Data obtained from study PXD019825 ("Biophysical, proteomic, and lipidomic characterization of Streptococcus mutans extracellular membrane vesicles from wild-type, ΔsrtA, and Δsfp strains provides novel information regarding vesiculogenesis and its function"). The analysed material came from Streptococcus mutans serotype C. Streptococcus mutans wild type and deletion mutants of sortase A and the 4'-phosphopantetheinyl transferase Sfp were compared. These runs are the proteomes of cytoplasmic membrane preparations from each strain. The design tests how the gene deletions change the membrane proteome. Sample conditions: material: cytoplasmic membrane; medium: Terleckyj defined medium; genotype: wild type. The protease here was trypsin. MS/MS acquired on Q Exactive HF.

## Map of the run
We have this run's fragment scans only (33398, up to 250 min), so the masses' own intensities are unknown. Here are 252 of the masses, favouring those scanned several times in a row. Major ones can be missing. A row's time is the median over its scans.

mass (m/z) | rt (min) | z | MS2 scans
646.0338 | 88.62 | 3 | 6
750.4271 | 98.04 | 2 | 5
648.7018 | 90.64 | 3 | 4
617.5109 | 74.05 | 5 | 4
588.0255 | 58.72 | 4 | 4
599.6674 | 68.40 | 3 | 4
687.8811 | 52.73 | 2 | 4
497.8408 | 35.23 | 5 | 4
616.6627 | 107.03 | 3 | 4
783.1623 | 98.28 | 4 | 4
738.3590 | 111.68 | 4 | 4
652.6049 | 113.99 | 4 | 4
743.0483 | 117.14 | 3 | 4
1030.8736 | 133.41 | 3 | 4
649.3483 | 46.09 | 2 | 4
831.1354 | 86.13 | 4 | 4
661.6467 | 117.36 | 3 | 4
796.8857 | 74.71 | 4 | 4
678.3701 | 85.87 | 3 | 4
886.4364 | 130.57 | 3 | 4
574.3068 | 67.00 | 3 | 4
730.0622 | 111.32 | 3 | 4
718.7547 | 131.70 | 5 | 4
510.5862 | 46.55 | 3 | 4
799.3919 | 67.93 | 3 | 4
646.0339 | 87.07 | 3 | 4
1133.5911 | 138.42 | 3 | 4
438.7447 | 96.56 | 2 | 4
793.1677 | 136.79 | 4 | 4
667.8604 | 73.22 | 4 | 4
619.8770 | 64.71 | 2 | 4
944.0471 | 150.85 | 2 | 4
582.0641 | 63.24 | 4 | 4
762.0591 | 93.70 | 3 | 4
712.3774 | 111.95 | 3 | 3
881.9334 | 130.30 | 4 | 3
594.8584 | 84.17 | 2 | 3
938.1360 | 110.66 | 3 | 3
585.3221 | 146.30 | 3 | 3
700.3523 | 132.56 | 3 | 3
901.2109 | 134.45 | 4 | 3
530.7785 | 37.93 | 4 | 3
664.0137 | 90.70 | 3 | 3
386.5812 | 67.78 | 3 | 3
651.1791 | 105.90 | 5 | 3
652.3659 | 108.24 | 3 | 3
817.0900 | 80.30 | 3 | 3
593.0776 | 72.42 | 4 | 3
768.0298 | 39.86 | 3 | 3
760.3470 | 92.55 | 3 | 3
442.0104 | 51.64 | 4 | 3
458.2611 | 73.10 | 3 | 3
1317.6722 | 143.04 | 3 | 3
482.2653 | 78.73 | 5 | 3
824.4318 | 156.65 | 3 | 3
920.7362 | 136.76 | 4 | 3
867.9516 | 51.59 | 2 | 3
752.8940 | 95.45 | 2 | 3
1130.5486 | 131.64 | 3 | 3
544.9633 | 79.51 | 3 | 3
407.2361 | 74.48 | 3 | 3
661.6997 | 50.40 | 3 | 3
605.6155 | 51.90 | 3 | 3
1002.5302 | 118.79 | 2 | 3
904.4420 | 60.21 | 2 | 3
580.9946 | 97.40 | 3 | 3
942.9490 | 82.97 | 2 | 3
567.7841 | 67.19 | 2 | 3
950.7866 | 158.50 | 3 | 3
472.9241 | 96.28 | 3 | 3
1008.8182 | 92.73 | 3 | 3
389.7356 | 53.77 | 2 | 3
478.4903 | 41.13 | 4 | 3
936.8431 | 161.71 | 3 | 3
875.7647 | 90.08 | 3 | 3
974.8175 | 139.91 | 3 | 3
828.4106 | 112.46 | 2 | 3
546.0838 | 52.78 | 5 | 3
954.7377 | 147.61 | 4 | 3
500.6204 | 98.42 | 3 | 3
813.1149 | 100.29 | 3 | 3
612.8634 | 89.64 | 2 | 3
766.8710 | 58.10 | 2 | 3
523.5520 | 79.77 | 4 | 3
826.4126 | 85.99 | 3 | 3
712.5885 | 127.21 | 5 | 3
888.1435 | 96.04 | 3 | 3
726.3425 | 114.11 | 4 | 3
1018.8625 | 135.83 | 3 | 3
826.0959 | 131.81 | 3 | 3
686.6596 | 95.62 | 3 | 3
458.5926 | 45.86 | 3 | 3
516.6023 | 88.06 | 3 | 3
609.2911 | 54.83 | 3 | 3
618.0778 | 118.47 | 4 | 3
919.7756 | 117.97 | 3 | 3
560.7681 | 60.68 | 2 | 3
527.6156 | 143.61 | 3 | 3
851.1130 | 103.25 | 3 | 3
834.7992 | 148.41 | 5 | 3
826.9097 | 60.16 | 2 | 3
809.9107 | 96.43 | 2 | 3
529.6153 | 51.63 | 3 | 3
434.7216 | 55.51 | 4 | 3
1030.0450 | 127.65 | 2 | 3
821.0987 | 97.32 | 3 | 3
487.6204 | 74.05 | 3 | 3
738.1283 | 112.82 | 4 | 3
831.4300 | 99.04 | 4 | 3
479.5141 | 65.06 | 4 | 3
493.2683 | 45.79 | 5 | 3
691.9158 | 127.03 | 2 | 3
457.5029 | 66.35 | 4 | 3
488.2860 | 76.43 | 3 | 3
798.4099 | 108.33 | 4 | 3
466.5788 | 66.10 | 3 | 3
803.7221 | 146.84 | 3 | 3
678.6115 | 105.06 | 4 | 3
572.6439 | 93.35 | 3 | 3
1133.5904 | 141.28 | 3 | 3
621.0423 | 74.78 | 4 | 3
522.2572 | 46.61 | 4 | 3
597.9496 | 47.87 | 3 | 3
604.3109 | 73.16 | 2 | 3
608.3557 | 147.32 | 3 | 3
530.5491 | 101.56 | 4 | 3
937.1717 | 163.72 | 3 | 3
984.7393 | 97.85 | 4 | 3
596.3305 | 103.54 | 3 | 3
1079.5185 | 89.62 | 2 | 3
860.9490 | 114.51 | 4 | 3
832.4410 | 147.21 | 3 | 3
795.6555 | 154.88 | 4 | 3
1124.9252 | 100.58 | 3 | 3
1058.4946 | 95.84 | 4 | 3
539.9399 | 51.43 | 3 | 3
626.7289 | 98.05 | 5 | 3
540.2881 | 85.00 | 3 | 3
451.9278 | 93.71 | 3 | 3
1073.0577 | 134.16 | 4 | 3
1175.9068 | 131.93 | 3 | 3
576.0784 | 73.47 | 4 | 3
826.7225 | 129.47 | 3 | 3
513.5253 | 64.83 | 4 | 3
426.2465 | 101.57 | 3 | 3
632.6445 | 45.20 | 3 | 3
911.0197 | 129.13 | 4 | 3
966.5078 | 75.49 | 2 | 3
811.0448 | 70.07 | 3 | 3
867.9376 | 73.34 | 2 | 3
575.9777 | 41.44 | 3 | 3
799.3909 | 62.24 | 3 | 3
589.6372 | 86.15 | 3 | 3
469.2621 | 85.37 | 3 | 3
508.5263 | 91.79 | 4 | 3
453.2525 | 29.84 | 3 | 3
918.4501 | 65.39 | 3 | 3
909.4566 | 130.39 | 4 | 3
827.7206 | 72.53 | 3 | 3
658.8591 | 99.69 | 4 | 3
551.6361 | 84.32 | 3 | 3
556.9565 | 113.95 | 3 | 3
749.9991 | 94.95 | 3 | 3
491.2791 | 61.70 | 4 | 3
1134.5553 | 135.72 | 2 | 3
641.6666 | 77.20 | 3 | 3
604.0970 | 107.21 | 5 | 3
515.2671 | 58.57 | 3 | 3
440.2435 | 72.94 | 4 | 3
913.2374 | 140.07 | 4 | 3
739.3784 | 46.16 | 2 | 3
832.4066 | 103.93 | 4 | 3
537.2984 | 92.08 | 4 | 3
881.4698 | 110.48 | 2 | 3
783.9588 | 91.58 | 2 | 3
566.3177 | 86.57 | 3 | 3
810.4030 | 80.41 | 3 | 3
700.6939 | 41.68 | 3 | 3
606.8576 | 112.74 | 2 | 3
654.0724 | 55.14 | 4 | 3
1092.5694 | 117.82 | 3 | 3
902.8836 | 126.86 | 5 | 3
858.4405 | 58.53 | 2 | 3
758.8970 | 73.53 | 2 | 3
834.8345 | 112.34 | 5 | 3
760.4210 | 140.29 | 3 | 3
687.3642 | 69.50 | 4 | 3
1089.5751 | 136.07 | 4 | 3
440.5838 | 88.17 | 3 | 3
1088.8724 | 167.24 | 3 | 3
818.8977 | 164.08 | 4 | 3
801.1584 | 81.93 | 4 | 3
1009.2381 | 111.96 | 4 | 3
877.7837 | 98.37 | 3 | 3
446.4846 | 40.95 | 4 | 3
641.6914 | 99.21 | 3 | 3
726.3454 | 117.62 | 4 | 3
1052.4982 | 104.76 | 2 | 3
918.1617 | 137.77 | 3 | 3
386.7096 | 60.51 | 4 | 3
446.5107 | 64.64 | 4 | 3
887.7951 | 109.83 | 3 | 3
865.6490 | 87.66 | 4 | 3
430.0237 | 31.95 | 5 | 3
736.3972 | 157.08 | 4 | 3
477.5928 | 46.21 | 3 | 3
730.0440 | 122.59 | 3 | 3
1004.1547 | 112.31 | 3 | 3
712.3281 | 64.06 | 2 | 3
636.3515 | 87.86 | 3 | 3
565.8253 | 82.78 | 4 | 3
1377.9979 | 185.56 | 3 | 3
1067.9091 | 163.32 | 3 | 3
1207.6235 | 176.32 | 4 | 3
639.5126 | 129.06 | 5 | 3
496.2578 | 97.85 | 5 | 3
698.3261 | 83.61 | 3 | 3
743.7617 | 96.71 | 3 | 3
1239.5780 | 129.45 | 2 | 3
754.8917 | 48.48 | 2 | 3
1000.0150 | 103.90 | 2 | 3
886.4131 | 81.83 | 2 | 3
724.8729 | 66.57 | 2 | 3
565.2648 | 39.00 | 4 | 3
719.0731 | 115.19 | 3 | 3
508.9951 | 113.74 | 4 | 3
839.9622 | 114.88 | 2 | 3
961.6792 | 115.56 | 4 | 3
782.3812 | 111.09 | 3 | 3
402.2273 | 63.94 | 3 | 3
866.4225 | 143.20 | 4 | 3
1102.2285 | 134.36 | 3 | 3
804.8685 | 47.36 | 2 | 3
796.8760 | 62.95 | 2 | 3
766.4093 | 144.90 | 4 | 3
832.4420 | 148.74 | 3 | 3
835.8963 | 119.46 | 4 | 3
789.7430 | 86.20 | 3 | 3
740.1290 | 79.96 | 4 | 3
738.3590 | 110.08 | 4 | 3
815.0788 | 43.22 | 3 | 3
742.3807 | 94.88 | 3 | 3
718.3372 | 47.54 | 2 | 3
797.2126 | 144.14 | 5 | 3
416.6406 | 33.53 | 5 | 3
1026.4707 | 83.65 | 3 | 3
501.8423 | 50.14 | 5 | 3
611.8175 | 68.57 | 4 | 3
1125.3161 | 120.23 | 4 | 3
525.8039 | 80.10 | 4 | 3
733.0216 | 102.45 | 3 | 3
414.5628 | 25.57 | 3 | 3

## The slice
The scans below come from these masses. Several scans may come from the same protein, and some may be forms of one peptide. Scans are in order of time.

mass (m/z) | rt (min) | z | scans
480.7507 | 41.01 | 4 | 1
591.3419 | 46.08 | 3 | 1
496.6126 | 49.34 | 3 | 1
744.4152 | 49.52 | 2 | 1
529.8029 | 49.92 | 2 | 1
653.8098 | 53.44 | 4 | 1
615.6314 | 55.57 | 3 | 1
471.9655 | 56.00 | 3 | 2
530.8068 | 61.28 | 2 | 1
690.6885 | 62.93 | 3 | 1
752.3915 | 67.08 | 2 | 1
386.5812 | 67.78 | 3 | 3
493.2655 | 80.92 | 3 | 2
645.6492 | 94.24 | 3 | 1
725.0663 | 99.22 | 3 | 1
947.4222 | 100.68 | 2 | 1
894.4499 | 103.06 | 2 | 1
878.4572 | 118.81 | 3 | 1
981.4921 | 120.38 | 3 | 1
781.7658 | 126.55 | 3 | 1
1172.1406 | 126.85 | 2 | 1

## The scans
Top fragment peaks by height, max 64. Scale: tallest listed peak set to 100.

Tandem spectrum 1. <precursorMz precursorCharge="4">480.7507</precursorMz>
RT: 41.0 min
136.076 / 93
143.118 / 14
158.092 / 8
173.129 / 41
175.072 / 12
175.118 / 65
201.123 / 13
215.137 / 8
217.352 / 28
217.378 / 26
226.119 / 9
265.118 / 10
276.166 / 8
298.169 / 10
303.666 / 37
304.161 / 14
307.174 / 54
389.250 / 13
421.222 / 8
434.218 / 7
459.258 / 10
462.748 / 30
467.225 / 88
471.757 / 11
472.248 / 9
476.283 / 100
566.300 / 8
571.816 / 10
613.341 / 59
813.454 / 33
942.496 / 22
What each peak is:
175.118 y1 +R
276.166 y2 +T
389.250 y3 +I
476.283 y4 +S
613.341 y5 +H
307.174 y5^2
813.454 y7 +SI
942.496 y8 +E
471.757 y8^2
571.816 y10^2 +SI
459.258 b4
158.092 y1-NH3
298.169 y5-H2O^2
462.748 y8-H2O^2
175.072 a2
173.129 SI-CO internal
201.123 SI internal
215.137 IT internal
467.225 ESIH internal
Interpretation: DSKKDFGSIESIHSITR
P(correct): 0.99
Alternative assignments: nothing close

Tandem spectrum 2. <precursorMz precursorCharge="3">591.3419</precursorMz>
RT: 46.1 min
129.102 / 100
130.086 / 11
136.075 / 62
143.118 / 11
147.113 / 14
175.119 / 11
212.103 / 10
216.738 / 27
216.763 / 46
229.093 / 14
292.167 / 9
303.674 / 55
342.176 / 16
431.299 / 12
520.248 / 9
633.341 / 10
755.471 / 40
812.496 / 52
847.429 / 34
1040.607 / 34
What each peak is:
147.113 y1 +K
431.299 y4 +KGV
755.471 y7 +PNL
812.496 y8 +G
1040.607 y10 +DL
292.167 b2 +YK
520.248 b4 +NN
633.341 b5 +I
847.429 b7 +VD
129.102 y1-H2O
130.086 y1-NH3
212.103 PN internal
229.093 NN internal
342.176 NNI internal
136.075 imm. Y
Interpretation: YKNNIVDLGPNLKGVK
P(correct): 0.99
Alternative assignments: nothing close

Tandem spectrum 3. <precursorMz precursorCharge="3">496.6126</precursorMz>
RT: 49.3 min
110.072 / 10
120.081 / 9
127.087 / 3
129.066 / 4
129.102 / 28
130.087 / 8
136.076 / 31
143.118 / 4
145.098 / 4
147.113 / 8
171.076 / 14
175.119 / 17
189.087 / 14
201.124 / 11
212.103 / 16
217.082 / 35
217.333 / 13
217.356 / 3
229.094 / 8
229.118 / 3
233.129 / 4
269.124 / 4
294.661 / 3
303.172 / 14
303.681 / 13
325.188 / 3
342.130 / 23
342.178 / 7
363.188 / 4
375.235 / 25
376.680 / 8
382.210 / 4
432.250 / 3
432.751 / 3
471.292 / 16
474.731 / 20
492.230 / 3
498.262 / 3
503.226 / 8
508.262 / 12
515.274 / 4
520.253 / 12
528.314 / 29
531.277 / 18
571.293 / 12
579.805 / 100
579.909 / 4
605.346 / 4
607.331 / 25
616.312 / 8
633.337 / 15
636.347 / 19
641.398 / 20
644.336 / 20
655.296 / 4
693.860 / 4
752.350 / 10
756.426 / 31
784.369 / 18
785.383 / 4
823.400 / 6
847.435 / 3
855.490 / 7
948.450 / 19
Against scan 2, the neutral mass is about 284.19 Da lighter. Recurring here: that scan's b4, b5, b7 and y1. Shifted by that mass: that scan's y7 to 471.292 (y4 here), y8 to 528.314 (y5 here), y10 to 756.426 (y7 here).
What each peak is:
147.113 y1 +K
471.292 y4 +PNL
528.314 y5 +G
641.398 y6 +L
756.426 y7 +D
855.490 y8 +V
520.253 b4
633.337 b5 +I
847.435 b7 +VD
129.102 y1-H2O
130.087 y1-NH3
503.226 b4-NH3
616.312 b5-NH3
605.346 a5
269.124 GPN internal
325.188 PNL internal
342.178 NNI internal
382.210 LGPN internal
136.076 imm. Y
Interpretation: YKNNIVDLGPNLK
P(correct): 0.99
Alternative assignments: nothing close

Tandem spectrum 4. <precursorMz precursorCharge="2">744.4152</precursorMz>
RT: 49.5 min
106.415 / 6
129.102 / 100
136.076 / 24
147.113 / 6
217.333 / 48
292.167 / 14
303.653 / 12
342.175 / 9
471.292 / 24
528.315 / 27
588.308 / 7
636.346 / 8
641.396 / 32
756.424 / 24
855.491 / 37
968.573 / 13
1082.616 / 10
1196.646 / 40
The same neutral mass as scan 3, in a different charge state and at about the same time. The peaks in common include scan 3's y1, y4, y5, y6, y7 and y8.
What each peak is:
147.113 y1 +K
471.292 y4 +PNL
528.315 y5 +G
641.396 y6 +L
756.424 y7 +D
855.491 y8 +V
968.573 y9 +I
1082.616 y10 +N
292.167 b2 +YK
129.102 y1-H2O
342.175 NNI internal
136.076 imm. Y
Interpretation: YKNNIVDLGPNLK
P(correct): 0.99
Alternative assignments: nothing close

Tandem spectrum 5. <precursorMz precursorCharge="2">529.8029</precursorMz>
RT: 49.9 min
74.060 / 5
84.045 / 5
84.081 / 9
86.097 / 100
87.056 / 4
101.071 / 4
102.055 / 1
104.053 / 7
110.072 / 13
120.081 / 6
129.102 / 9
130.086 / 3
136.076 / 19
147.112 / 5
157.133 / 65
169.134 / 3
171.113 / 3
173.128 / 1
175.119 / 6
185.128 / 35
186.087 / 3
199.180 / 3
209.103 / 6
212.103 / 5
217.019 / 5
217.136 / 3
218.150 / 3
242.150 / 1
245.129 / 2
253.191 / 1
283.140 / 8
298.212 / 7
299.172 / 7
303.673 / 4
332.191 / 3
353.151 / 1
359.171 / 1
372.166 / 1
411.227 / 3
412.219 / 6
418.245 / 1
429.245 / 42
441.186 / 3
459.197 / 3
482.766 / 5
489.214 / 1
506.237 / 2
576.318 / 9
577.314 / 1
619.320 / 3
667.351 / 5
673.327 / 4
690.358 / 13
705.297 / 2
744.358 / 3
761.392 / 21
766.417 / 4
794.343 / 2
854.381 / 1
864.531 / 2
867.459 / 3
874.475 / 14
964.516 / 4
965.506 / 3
What each peak is:
147.112 y1 +K
218.150 y2 +A
332.191 y3 +N
429.245 y4 +P
576.318 y5 +F
690.358 y6 +N
761.392 y7 +A
874.475 y8 +L
185.128 b2 +AI
298.212 b3 +L
129.102 y1-H2O
130.086 y1-NH3
412.219 y4-NH3
673.327 y6-NH3
744.358 y7-NH3
157.133 a2
186.087 AN internal
212.103 PN internal
245.129 FP internal
283.140 PNA internal
299.172 LAN internal
359.171 NFP internal
84.081 imm. K-NH3
86.097 imm. L/I
87.056 imm. N
120.081 imm. F
Interpretation: AILANFPNAK
P(correct): 0.99
Alternative assignments: nothing close
Likely also present: HAYSYTAIMNPTVNSYKR, charge 4, m/z 529.76; its peaks: y1 175.119, b2 209.103, b3 372.166, b4 459.197, y5 667.351, y6 766.417, b7 794.343, y8 964.516

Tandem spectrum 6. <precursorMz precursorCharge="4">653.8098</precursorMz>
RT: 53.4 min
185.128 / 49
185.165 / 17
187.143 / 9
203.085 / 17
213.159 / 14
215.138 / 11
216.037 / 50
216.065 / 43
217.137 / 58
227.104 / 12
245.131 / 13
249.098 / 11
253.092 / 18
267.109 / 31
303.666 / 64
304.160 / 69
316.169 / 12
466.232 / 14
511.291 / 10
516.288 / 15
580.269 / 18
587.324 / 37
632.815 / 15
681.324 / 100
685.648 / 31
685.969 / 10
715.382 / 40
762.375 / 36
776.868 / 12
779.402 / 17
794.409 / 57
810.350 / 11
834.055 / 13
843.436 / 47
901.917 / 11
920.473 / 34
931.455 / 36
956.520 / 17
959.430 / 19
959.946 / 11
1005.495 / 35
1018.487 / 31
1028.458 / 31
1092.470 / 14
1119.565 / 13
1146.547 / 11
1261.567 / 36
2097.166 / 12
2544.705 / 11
What each peak is:
304.160 y2 +ER
580.269 y4 +FE
681.324 y5 +T
794.409 y6 +L
931.455 y7 +H
466.232 y7^2
1018.487 y8 +S
1146.547 y9 +Q
1261.567 y10 +D
776.868 y12^2 +YK
901.917 y14^2 +SY
959.430 y15^2 +D
685.648 y16^3 +H
1092.470 y17^2 +E
185.128 b2 +IA
316.169 b3 +M
Interpretation: IAMIEHDSYYKDQSHLTFEER
P(correct): 0.99
Alternative assignments: nothing close

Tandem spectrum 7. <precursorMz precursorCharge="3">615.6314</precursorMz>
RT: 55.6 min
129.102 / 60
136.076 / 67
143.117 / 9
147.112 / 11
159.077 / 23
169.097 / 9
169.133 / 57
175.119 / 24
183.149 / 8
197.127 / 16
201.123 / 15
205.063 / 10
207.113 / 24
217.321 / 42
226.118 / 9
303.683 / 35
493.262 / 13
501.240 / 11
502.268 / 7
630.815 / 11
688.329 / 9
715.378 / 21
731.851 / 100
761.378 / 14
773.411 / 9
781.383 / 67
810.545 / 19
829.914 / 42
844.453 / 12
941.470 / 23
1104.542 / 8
What each peak is:
175.119 y1 +R
501.240 y3 +YY
715.378 y5 +TI
941.470 y7 +PE
1104.542 y8 +Y
630.815 y9^2 +R
688.329 y10^2 +D
731.851 y11^2 +S
781.383 y12^2 +V
829.914 y13^2 +P
159.077 a2
169.097 AP internal
169.133 PV-CO internal
197.127 PV internal
136.076 imm. Y
Interpretation: DAPVSDRYPETIYYR
P(correct): 0.99
Alternative assignments: nothing close

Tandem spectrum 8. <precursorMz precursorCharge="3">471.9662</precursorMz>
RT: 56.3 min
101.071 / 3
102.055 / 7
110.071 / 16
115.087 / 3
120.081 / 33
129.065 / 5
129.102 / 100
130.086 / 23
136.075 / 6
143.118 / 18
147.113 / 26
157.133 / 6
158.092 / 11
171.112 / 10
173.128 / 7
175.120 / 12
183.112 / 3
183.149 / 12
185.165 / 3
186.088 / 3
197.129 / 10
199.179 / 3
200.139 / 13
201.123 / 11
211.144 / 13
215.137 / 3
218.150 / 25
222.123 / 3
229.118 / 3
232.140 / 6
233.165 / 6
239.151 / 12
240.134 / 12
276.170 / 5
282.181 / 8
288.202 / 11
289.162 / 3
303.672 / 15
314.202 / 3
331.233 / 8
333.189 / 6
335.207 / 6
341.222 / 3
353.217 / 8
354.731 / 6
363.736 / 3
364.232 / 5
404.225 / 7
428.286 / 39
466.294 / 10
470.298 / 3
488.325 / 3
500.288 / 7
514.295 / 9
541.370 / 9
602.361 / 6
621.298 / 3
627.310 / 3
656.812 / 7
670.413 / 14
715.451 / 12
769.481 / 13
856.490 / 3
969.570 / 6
What each peak is:
147.113 y1 +K
218.150 y2 +A
331.233 y3 +L
428.286 y4 +P
541.370 y5 +L
670.413 y6 +E
769.481 y7 +V
129.102 y1-H2O
130.086 y1-NH3
200.139 y2-H2O
201.123 y2-NH3
239.151 b2-H2O
240.134 b2-NH3
120.081 b2-H2O^2
353.217 b3-NH3
500.288 b4-NH3
363.736 b6-H2O^2
364.232 b6-NH3^2
856.490 b7-NH3
969.570 b8-NH3
101.071 a1
466.294 precursor-NH3^3
183.149 LP-CO internal
211.144 LP internal
229.118 VE internal
276.170 FK internal
282.181 PLA internal
470.298 KVEL internal
488.325 LFKV internal
102.055 imm. E
Interpretation: QKLFKVELPLAK
P(correct): 0.99
Alternative assignments: nothing close

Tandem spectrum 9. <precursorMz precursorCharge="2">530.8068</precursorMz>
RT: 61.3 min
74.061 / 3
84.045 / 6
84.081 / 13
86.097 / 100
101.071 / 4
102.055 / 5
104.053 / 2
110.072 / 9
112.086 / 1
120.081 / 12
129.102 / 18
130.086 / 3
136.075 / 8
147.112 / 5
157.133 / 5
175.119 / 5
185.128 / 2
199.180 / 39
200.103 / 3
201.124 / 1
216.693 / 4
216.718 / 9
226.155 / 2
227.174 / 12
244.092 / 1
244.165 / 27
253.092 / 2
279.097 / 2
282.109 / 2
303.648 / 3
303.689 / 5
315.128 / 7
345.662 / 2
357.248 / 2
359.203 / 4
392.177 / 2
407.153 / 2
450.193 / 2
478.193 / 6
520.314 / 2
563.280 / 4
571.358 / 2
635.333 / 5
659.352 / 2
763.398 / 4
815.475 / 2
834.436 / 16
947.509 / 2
What each peak is:
147.112 y1 +K
244.165 y2 +P
357.248 y3 +L
520.314 y4 +Y
635.333 y5 +D
763.398 y6 +Q
834.436 y7 +A
947.509 y8 +L
227.174 b2 +LL
129.102 y1-H2O
130.086 y1-NH3
226.155 y2-H2O
199.180 a2
157.133 LA-CO internal
185.128 LA internal
200.103 AQ internal
244.092 QD internal
279.097 DY internal
315.128 AQD internal
392.177 DYL internal
407.153 QDY internal
478.193 AQDY internal
84.045 imm. Q-NH3
84.081 imm. K-NH3
86.097 imm. L/I
101.071 imm. Q
136.075 imm. Y
Interpretation: LLAQDYLPK
P(correct): 0.99
Alternative assignments: nothing close

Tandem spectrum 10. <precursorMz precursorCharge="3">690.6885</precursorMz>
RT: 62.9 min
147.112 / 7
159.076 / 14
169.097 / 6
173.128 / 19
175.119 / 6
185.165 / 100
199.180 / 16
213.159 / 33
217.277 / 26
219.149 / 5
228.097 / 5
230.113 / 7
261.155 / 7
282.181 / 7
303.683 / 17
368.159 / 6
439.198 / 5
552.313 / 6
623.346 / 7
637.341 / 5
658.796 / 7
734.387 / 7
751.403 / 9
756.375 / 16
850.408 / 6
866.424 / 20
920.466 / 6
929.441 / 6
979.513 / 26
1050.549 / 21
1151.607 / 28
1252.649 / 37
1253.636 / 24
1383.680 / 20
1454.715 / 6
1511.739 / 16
What each peak is:
147.112 y1 +K
261.155 y2 +N
552.313 y4 +YK
623.346 y5 +A
751.403 y6 +Q
866.424 y7 +D
979.513 y8 +L
1050.549 y9 +A
1151.607 y10 +T
1252.649 y11 +T
1383.680 y12 +M
1454.715 y13 +A
1511.739 y14 +G
756.375 y14^2
850.408 y16^2 +ST
929.441 y18^2 +SA
213.159 b2 +LV
734.387 y6-NH3
282.181 b3-H2O
185.165 a2
159.076 SA internal
230.113 TGA internal
Interpretation: LVSASTGAMTTALDQAYKNK
P(correct): 0.99
Alternative assignments: nothing close

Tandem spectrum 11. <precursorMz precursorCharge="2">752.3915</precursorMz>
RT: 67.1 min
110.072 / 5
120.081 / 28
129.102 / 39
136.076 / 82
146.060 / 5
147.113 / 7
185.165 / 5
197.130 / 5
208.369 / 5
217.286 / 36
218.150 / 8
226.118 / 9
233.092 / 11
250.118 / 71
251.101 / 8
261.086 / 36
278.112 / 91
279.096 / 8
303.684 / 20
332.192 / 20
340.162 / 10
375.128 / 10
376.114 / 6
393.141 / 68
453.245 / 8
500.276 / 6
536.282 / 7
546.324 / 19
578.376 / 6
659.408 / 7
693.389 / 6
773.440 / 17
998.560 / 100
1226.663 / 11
What each peak is:
147.113 y1 +K
218.150 y2 +A
332.192 y3 +N
546.324 y5 +TI
659.408 y6 +L
773.440 y7 +N
998.560 y9 +PQ
1226.663 y11 +DL
278.112 b2 +NY
393.141 b3 +D
129.102 y1-H2O
261.086 b2-NH3
375.128 b3-H2O
376.114 b3-NH3
250.118 a2
226.118 PQ internal
251.101 YD-CO internal
279.096 YD internal
340.162 PQN internal
453.245 LPQN internal
136.076 imm. Y
Interpretation: NYDLPQNLTINAK
P(correct): 0.99
Alternative assignments: nothing close

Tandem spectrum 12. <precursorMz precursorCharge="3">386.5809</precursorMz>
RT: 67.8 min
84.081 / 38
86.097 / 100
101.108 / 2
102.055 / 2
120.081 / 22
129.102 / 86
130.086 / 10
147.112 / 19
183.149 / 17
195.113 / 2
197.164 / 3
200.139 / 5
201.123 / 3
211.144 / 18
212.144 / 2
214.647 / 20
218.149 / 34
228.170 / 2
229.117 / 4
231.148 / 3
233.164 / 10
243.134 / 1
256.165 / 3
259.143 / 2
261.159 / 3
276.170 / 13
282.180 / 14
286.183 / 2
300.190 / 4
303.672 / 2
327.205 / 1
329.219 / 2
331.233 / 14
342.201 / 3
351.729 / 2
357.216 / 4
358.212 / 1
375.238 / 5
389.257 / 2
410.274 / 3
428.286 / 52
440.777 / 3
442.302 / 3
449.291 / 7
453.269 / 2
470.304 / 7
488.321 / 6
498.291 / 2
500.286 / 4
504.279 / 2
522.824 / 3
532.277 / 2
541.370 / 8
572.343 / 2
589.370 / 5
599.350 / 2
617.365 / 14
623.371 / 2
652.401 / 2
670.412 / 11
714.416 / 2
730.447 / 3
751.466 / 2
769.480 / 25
Compared with scan 8, the neutral mass is about 256.16 Da lighter. Recurring here: scan 8's y1, y2, y3, y4, y5, y6 and y7.
What each peak is:
147.112 y1 +K
218.149 y2 +A
331.233 y3 +L
428.286 y4 +P
214.647 y4^2
541.370 y5 +L
670.412 y6 +E
769.480 y7 +V
449.291 y8^2 +K
522.824 y9^2 +F
261.159 b2 +LF
389.257 b3 +K
488.321 b4 +V
617.365 b5 +E
730.447 b6 +L
129.102 y1-H2O
130.086 y1-NH3
200.139 y2-H2O
201.123 y2-NH3
410.274 y4-H2O
652.401 y6-H2O
751.466 y7-H2O
440.777 y8-NH3^2
599.350 b5-H2O
357.216 b6-NH3^2
233.164 a2
589.370 a5
183.149 LP-CO internal
211.144 LP internal
228.170 KV internal
229.117 VE internal
243.134 EL internal
276.170 FK internal
282.180 PLA internal
342.201 VEL internal
375.238 FKV internal
453.269 ELPL internal
504.279 FKVE internal
84.081 imm. K-NH3
86.097 imm. L/I
101.108 imm. K
102.055 imm. E
120.081 imm. F
Interpretation: LFKVELPLAK
P(correct): 0.99
Alternative assignments: nothing close

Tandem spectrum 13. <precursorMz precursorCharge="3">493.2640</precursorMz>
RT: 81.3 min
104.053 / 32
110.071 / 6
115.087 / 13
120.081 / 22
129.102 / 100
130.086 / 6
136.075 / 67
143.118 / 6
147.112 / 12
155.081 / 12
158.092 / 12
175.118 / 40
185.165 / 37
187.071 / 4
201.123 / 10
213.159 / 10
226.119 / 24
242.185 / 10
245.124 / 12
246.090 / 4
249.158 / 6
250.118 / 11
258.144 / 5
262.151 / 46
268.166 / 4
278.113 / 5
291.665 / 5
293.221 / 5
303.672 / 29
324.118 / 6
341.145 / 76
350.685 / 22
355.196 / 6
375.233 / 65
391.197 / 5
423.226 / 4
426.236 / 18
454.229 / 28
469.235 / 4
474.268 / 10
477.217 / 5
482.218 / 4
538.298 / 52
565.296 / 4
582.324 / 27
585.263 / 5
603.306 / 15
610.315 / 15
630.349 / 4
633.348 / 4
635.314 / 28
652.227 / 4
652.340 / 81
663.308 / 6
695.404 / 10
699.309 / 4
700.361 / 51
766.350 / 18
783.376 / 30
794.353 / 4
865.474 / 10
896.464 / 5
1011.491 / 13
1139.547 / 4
What each peak is:
175.118 y1 +R
262.151 y2 +S
375.233 y3 +I
538.298 y4 +Y
652.340 y5 +N
783.376 y6 +M
896.464 y7 +I
1011.491 y8 +D
1139.547 y9 +Q
242.185 b2 +IK
582.324 b5 +PQD
291.665 b5^2
695.404 b6 +I
158.092 y1-NH3
245.124 y2-NH3
635.314 y5-NH3
766.350 y6-NH3
565.296 b5-NH3
201.123 IS internal
226.119 PQ internal
246.090 MN internal
250.118 NY-CO internal
278.113 NY internal
341.145 PQD internal
391.197 NYI internal
454.229 PQDI internal
699.309 PQDIMN internal
104.053 imm. M
136.075 imm. Y
Interpretation: IKPQDIMNYISR
P(correct): 0.98
Alternative assignments: nothing close

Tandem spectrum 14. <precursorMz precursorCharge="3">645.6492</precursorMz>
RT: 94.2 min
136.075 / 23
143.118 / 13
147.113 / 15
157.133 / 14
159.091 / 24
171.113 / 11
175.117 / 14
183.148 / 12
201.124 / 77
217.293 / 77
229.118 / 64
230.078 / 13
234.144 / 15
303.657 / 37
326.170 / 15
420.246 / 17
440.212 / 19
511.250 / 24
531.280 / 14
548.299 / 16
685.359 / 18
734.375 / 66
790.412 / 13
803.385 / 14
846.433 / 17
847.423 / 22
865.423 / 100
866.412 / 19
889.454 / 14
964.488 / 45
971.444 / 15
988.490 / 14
What each peak is:
147.113 y1 +K
234.144 y2 +S
420.246 y4 +SV
548.299 y5 +Q
734.375 y6 +W
865.423 y7 +M
964.488 y8 +V
229.118 b2 +VE
971.444 b9
531.280 y5-NH3
847.423 y7-H2O
201.124 a2
143.118 AV-CO internal
171.113 AV internal
230.078 DN internal
326.170 PLD internal
440.212 PLDN internal
511.250 PLDNA internal
159.091 imm. W
Interpretation: VEMTPLDNAVMWQSVSK
P(correct): 0.99
Alternative assignments: nothing close

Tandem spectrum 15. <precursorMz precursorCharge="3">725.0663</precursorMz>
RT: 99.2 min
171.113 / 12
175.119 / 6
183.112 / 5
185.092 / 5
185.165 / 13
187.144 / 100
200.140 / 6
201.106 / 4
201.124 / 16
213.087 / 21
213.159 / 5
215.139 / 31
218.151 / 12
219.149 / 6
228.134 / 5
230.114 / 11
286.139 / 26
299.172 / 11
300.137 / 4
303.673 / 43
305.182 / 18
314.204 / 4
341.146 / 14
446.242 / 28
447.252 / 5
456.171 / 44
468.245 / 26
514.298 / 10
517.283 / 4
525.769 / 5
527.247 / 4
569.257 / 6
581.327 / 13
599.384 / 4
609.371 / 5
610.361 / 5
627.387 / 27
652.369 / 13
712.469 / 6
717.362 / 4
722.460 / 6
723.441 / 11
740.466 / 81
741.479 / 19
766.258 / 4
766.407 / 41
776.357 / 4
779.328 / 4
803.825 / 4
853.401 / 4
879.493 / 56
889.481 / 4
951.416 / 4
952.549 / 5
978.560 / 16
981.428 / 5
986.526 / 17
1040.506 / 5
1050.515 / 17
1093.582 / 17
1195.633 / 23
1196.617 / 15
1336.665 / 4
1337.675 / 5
What each peak is:
305.182 y3 +GTK
468.245 y4 +Y
581.327 y5 +L
652.369 y6 +A
766.407 y7 +N
879.493 y8 +L
978.560 y9 +V
1093.582 y10 +D
1336.665 y12 +DQ
717.362 y13^2 +P
514.298 b5
627.387 b6 +L
740.466 b7 +L
952.549 b9 +PD
1195.633 b11 +QD
609.371 b6-H2O
610.361 b6-NH3
722.460 b7-H2O
723.441 b7-NH3
599.384 a6
712.469 a7
299.172 LNA internal
341.146 PDQ internal
456.171 PDQD internal
1337.675 y12 13C
Interpretation: KGNTLLLPDQDVLNALYGTK
P(correct): 0.99
Alternative assignments: nothing close

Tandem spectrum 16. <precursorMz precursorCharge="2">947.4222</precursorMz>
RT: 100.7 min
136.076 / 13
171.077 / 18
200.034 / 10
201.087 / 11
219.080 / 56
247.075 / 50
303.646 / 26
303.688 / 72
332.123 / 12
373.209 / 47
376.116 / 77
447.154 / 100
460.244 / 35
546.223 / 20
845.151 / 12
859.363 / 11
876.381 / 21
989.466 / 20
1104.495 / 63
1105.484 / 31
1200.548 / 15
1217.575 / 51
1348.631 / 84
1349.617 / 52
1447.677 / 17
What each peak is:
373.209 y3 +PEK
460.244 y4 +S
876.381 y8
989.466 y9 +I
1104.495 y10 +D
1217.575 y11 +L
1348.631 y12 +M
1447.677 y13 +V
247.075 b2 +DM
376.116 b3 +E
447.154 b4 +A
546.223 b5 +V
859.363 y8-NH3
1200.548 y11-NH3
219.080 a2
201.087 EA internal
Interpretation: DMEAVMLDINNGMSPEK
P(correct): 0.99
Alternative assignments: nothing close

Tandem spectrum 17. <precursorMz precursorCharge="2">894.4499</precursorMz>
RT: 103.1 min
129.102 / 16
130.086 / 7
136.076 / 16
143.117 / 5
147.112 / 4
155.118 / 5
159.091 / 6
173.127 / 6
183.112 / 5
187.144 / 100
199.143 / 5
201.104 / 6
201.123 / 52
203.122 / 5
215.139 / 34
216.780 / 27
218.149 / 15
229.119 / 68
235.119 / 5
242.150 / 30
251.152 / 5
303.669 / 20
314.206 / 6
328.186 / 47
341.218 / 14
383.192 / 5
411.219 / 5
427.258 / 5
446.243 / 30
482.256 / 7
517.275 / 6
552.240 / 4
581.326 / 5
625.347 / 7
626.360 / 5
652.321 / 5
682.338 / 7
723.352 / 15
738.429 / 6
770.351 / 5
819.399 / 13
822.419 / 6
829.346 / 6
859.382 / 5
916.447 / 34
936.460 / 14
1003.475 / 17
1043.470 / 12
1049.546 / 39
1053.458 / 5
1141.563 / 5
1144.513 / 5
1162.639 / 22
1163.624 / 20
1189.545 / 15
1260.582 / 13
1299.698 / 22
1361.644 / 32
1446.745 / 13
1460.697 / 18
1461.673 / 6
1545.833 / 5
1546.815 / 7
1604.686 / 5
What each peak is:
147.112 y1 +K
218.149 y2 +A
682.338 y5 +WMF
819.399 y6 +H
916.447 y7 +P
1003.475 y8 +S
1189.545 y9 +W
1260.582 y10 +A
1361.644 y11 +T
1460.697 y12 +V
229.119 b2 +DI
328.186 b3 +V
427.258 b4 +V
129.102 y1-H2O
130.086 y1-NH3
581.326 b6-H2O
201.123 a2
552.240 PHWM internal
159.091 imm. W
Interpretation: DIVVTAWSPHWMFAK
P(correct): 0.99
Alternative assignments: nothing close
Likely also present: IQVFHLLNVAGAYWR, charge 2, m/z 893.99; its peaks: b2 242.150, b3 341.218, b5 625.347, y5 652.321, y6 723.352, b6 738.429, y7 822.419, y8 936.460, y9 1049.546, y10 1162.639, y11 1299.698, y13 1545.833

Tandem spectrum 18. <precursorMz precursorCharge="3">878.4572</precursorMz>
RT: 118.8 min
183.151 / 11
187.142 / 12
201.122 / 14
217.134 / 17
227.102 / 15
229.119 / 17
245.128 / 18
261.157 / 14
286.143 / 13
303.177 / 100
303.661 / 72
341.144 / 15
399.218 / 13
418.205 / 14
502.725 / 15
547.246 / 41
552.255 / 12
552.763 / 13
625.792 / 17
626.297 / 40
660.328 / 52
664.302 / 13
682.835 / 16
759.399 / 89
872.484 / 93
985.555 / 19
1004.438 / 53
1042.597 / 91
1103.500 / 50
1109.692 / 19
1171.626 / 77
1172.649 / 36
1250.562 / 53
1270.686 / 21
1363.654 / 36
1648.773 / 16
What each peak is:
303.177 y2 +QR
418.205 y3 +D
547.246 y4 +E
660.328 y5 +L
759.399 y6 +V
872.484 y7 +L
985.555 y8 +I
1042.597 y9 +G
1171.626 y10 +E
1270.686 y11 +V
664.302 b5
1004.438 b8 +PQD
502.725 b8^2
1103.500 b9 +V
552.255 b9^2
1250.562 b10 +F
625.792 b10^2
1363.654 b11 +I
1648.773 b14 +VEG
201.122 VE-CO internal
227.102 EP internal
229.119 VE internal
261.157 FI internal
341.144 PQD internal
Interpretation: SYRQEPQDVFIVEGILVLEDQR
P(correct): 0.99
Alternative assignments: nothing close

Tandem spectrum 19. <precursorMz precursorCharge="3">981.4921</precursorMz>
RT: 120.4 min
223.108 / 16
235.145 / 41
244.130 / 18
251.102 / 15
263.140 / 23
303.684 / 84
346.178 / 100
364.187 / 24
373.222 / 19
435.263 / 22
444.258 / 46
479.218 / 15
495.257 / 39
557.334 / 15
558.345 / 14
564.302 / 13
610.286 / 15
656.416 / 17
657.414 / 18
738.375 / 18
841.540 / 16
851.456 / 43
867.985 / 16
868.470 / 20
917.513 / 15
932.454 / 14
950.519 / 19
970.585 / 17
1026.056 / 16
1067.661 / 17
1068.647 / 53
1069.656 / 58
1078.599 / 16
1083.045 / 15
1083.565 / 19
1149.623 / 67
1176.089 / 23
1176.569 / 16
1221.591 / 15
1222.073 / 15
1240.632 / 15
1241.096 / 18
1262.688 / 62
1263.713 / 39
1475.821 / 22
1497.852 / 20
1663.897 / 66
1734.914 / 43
What each peak is:
495.257 y4
610.286 y5 +D
738.375 y6 +K
851.456 y7 +L
950.519 y8 +V
1078.599 y9 +Q
1149.623 y10 +A
1262.688 y11 +L
1475.821 y13 +NV
1663.897 y15 +ST
1734.914 y16 +A
867.985 y16^2
917.513 y17^2 +V
1083.045 y20^2 +DSE
1176.089 y21^2 +W
1240.632 y22^2 +E
364.187 b3 +LSY
346.178 b3-H2O
223.108 SY-CO internal
235.145 YV-CO internal
244.130 KD internal
251.102 SY internal
263.140 YV internal
Interpretation: LSYVEWDSEVASTNVLAQVLKDQGYK
P(correct): 0.90
Alternative assignments: nothing close

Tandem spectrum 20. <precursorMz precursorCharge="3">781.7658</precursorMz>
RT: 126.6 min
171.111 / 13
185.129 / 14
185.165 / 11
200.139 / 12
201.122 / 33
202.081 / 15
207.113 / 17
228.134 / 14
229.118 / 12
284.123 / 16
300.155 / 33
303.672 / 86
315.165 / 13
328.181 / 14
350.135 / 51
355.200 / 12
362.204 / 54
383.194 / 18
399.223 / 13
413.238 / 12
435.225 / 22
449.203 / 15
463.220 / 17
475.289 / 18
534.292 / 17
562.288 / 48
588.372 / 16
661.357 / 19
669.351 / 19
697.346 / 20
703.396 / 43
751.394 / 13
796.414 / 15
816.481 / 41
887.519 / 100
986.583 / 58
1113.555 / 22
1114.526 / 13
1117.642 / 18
What each peak is:
362.204 y3 +NTK
475.289 y4 +I
588.372 y5 +L
703.396 y6 +D
816.481 y7 +I
887.519 y8 +A
986.583 y9 +V
350.135 b3 +YAD
463.220 b4 +I
562.288 b5 +V
661.357 b6 +V
207.113 a2
435.225 a4
534.292 a5
171.111 VA internal
185.129 AI internal
200.139 NL-CO internal
201.122 DI-CO internal
202.081 SN internal
228.134 NL internal
229.118 DI internal
284.123 PEG internal
300.155 ADI internal
315.165 SNL internal
383.194 VPEG internal
399.223 ADIV internal
413.238 AIDL internal
Interpretation: YADIVVPEGVSNLVAIDLINTK
P(correct): 0.99
Alternative assignments: nothing close

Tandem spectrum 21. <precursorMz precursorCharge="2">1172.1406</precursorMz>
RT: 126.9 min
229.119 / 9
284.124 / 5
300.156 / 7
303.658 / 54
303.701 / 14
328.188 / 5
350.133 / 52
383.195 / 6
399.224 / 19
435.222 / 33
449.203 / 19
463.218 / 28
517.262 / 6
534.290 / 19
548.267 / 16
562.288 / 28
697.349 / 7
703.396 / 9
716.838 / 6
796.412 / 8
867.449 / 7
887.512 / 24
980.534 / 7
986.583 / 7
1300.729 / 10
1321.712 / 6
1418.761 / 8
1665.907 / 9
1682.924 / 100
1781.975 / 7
The same neutral mass as scan 20, in a different charge state and at about the same time. Recurring here: that scan's b3, b4, b5, y6, y8 and y9.
What each peak is:
703.396 y6
887.512 y8 +AI
986.583 y9 +V
1300.729 y12 +SNL
1682.924 y16
1781.975 y17 +V
350.133 b3 +YAD
463.218 b4 +I
562.288 b5 +V
1665.907 y16-NH3
435.222 a4
534.290 a5
229.119 DI internal
284.124 PEG internal
300.156 ADI internal
399.224 ADIV internal
Interpretation: YADIVVPEGVSNLVAIDLINTK
P(correct): 0.90
Alternative assignments: nothing close

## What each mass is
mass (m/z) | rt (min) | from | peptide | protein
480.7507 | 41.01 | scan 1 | DSKKDFGSIESIHSITR | ABC transporter permease/substrate binding protein (A0AAX1K4T5)
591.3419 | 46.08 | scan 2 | YKNNIVDLGPNLKGVK | ABC transporter permease/substrate binding protein (A0AAX1K4T5)
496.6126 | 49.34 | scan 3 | YKNNIVDLGPNLK | ABC transporter permease/substrate binding protein (A0AAX1K4T5)
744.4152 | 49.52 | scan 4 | YKNNIVDLGPNLK | ABC transporter permease/substrate binding protein (A0AAX1K4T5)
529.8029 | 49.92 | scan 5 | AILANFPNAK | udk
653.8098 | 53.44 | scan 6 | IAMIEHDSYYKDQSHLTFEER | udk
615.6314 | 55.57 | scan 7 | DAPVSDRYPETIYYR | Glycosyltransferase family 8 protein (A0AAX1K3Z9)
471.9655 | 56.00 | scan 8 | QKLFKVELPLAK | ABC transporter permease/substrate binding protein (A0AAX1K4T5)
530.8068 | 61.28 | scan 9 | LLAQDYLPK | Glycosyltransferase family 8 protein (A0AAX1K3Z9)
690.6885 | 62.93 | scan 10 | LVSASTGAMTTALDQAYKNK | ABC transporter permease/substrate binding protein (A0AAX1K4T5)
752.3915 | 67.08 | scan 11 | NYDLPQNLTINAK | Alpha/beta hydrolase (A0AAX1K3T3)
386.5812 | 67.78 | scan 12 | LFKVELPLAK | ABC transporter permease/substrate binding protein (A0AAX1K4T5)
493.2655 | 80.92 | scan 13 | IKPQDIMNYISR | Glycosyltransferase family 8 protein (A0AAX1K3Z9)
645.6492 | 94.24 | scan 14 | VEMTPLDNAVMWQSVSK | ABC transporter permease/substrate binding protein (A0AAX1K4T5)
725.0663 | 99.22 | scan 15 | KGNTLLLPDQDVLNALYGTK | Glycosyltransferase family 8 protein (A0AAX1K3Z9)
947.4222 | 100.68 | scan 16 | DMEAVMLDINNGMSPEK | ABC transporter permease/substrate binding protein (A0AAX1K4T5)
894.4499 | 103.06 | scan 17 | DIVVTAWSPHWMFAK | ABC transporter permease/substrate binding protein (A0AAX1K4T5)
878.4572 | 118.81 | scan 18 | SYRQEPQDVFIVEGILVLEDQR | udk
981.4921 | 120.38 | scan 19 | LSYVEWDSEVASTNVLAQVLKDQGYK | ABC transporter permease/substrate binding protein (A0AAX1K4T5)
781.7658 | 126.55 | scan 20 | YADIVVPEGVSNLVAIDLINTK | udk
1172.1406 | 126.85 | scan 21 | YADIVVPEGVSNLVAIDLINTK | udk

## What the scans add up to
- Scans 1, 2, 3, 4, 8, 10, 12, 14, 16, 17 and 19: 10 peptides of ABC transporter permease/substrate binding protein (IGS65_002940, A0AAX1K4T5). These scans cover residues 199-210, 325-367, 389-404, 458-477, 479-493, 501-517 and 540-556 of its 576 residues.
- Scans 5, 6, 18, 20 and 21: 4 peptides of Uridine kinase (udk, Q8DTG1). These scans cover residues 24-54, 99-120 and 179-200 of its 209 residues.
- Scans 7, 9, 13 and 15: 4 peptides of Glycosyltransferase family 8 protein (IGS65_003045, A0AAX1K3Z9). These scans cover residues 75-98 and 174-205 of its 277 residues.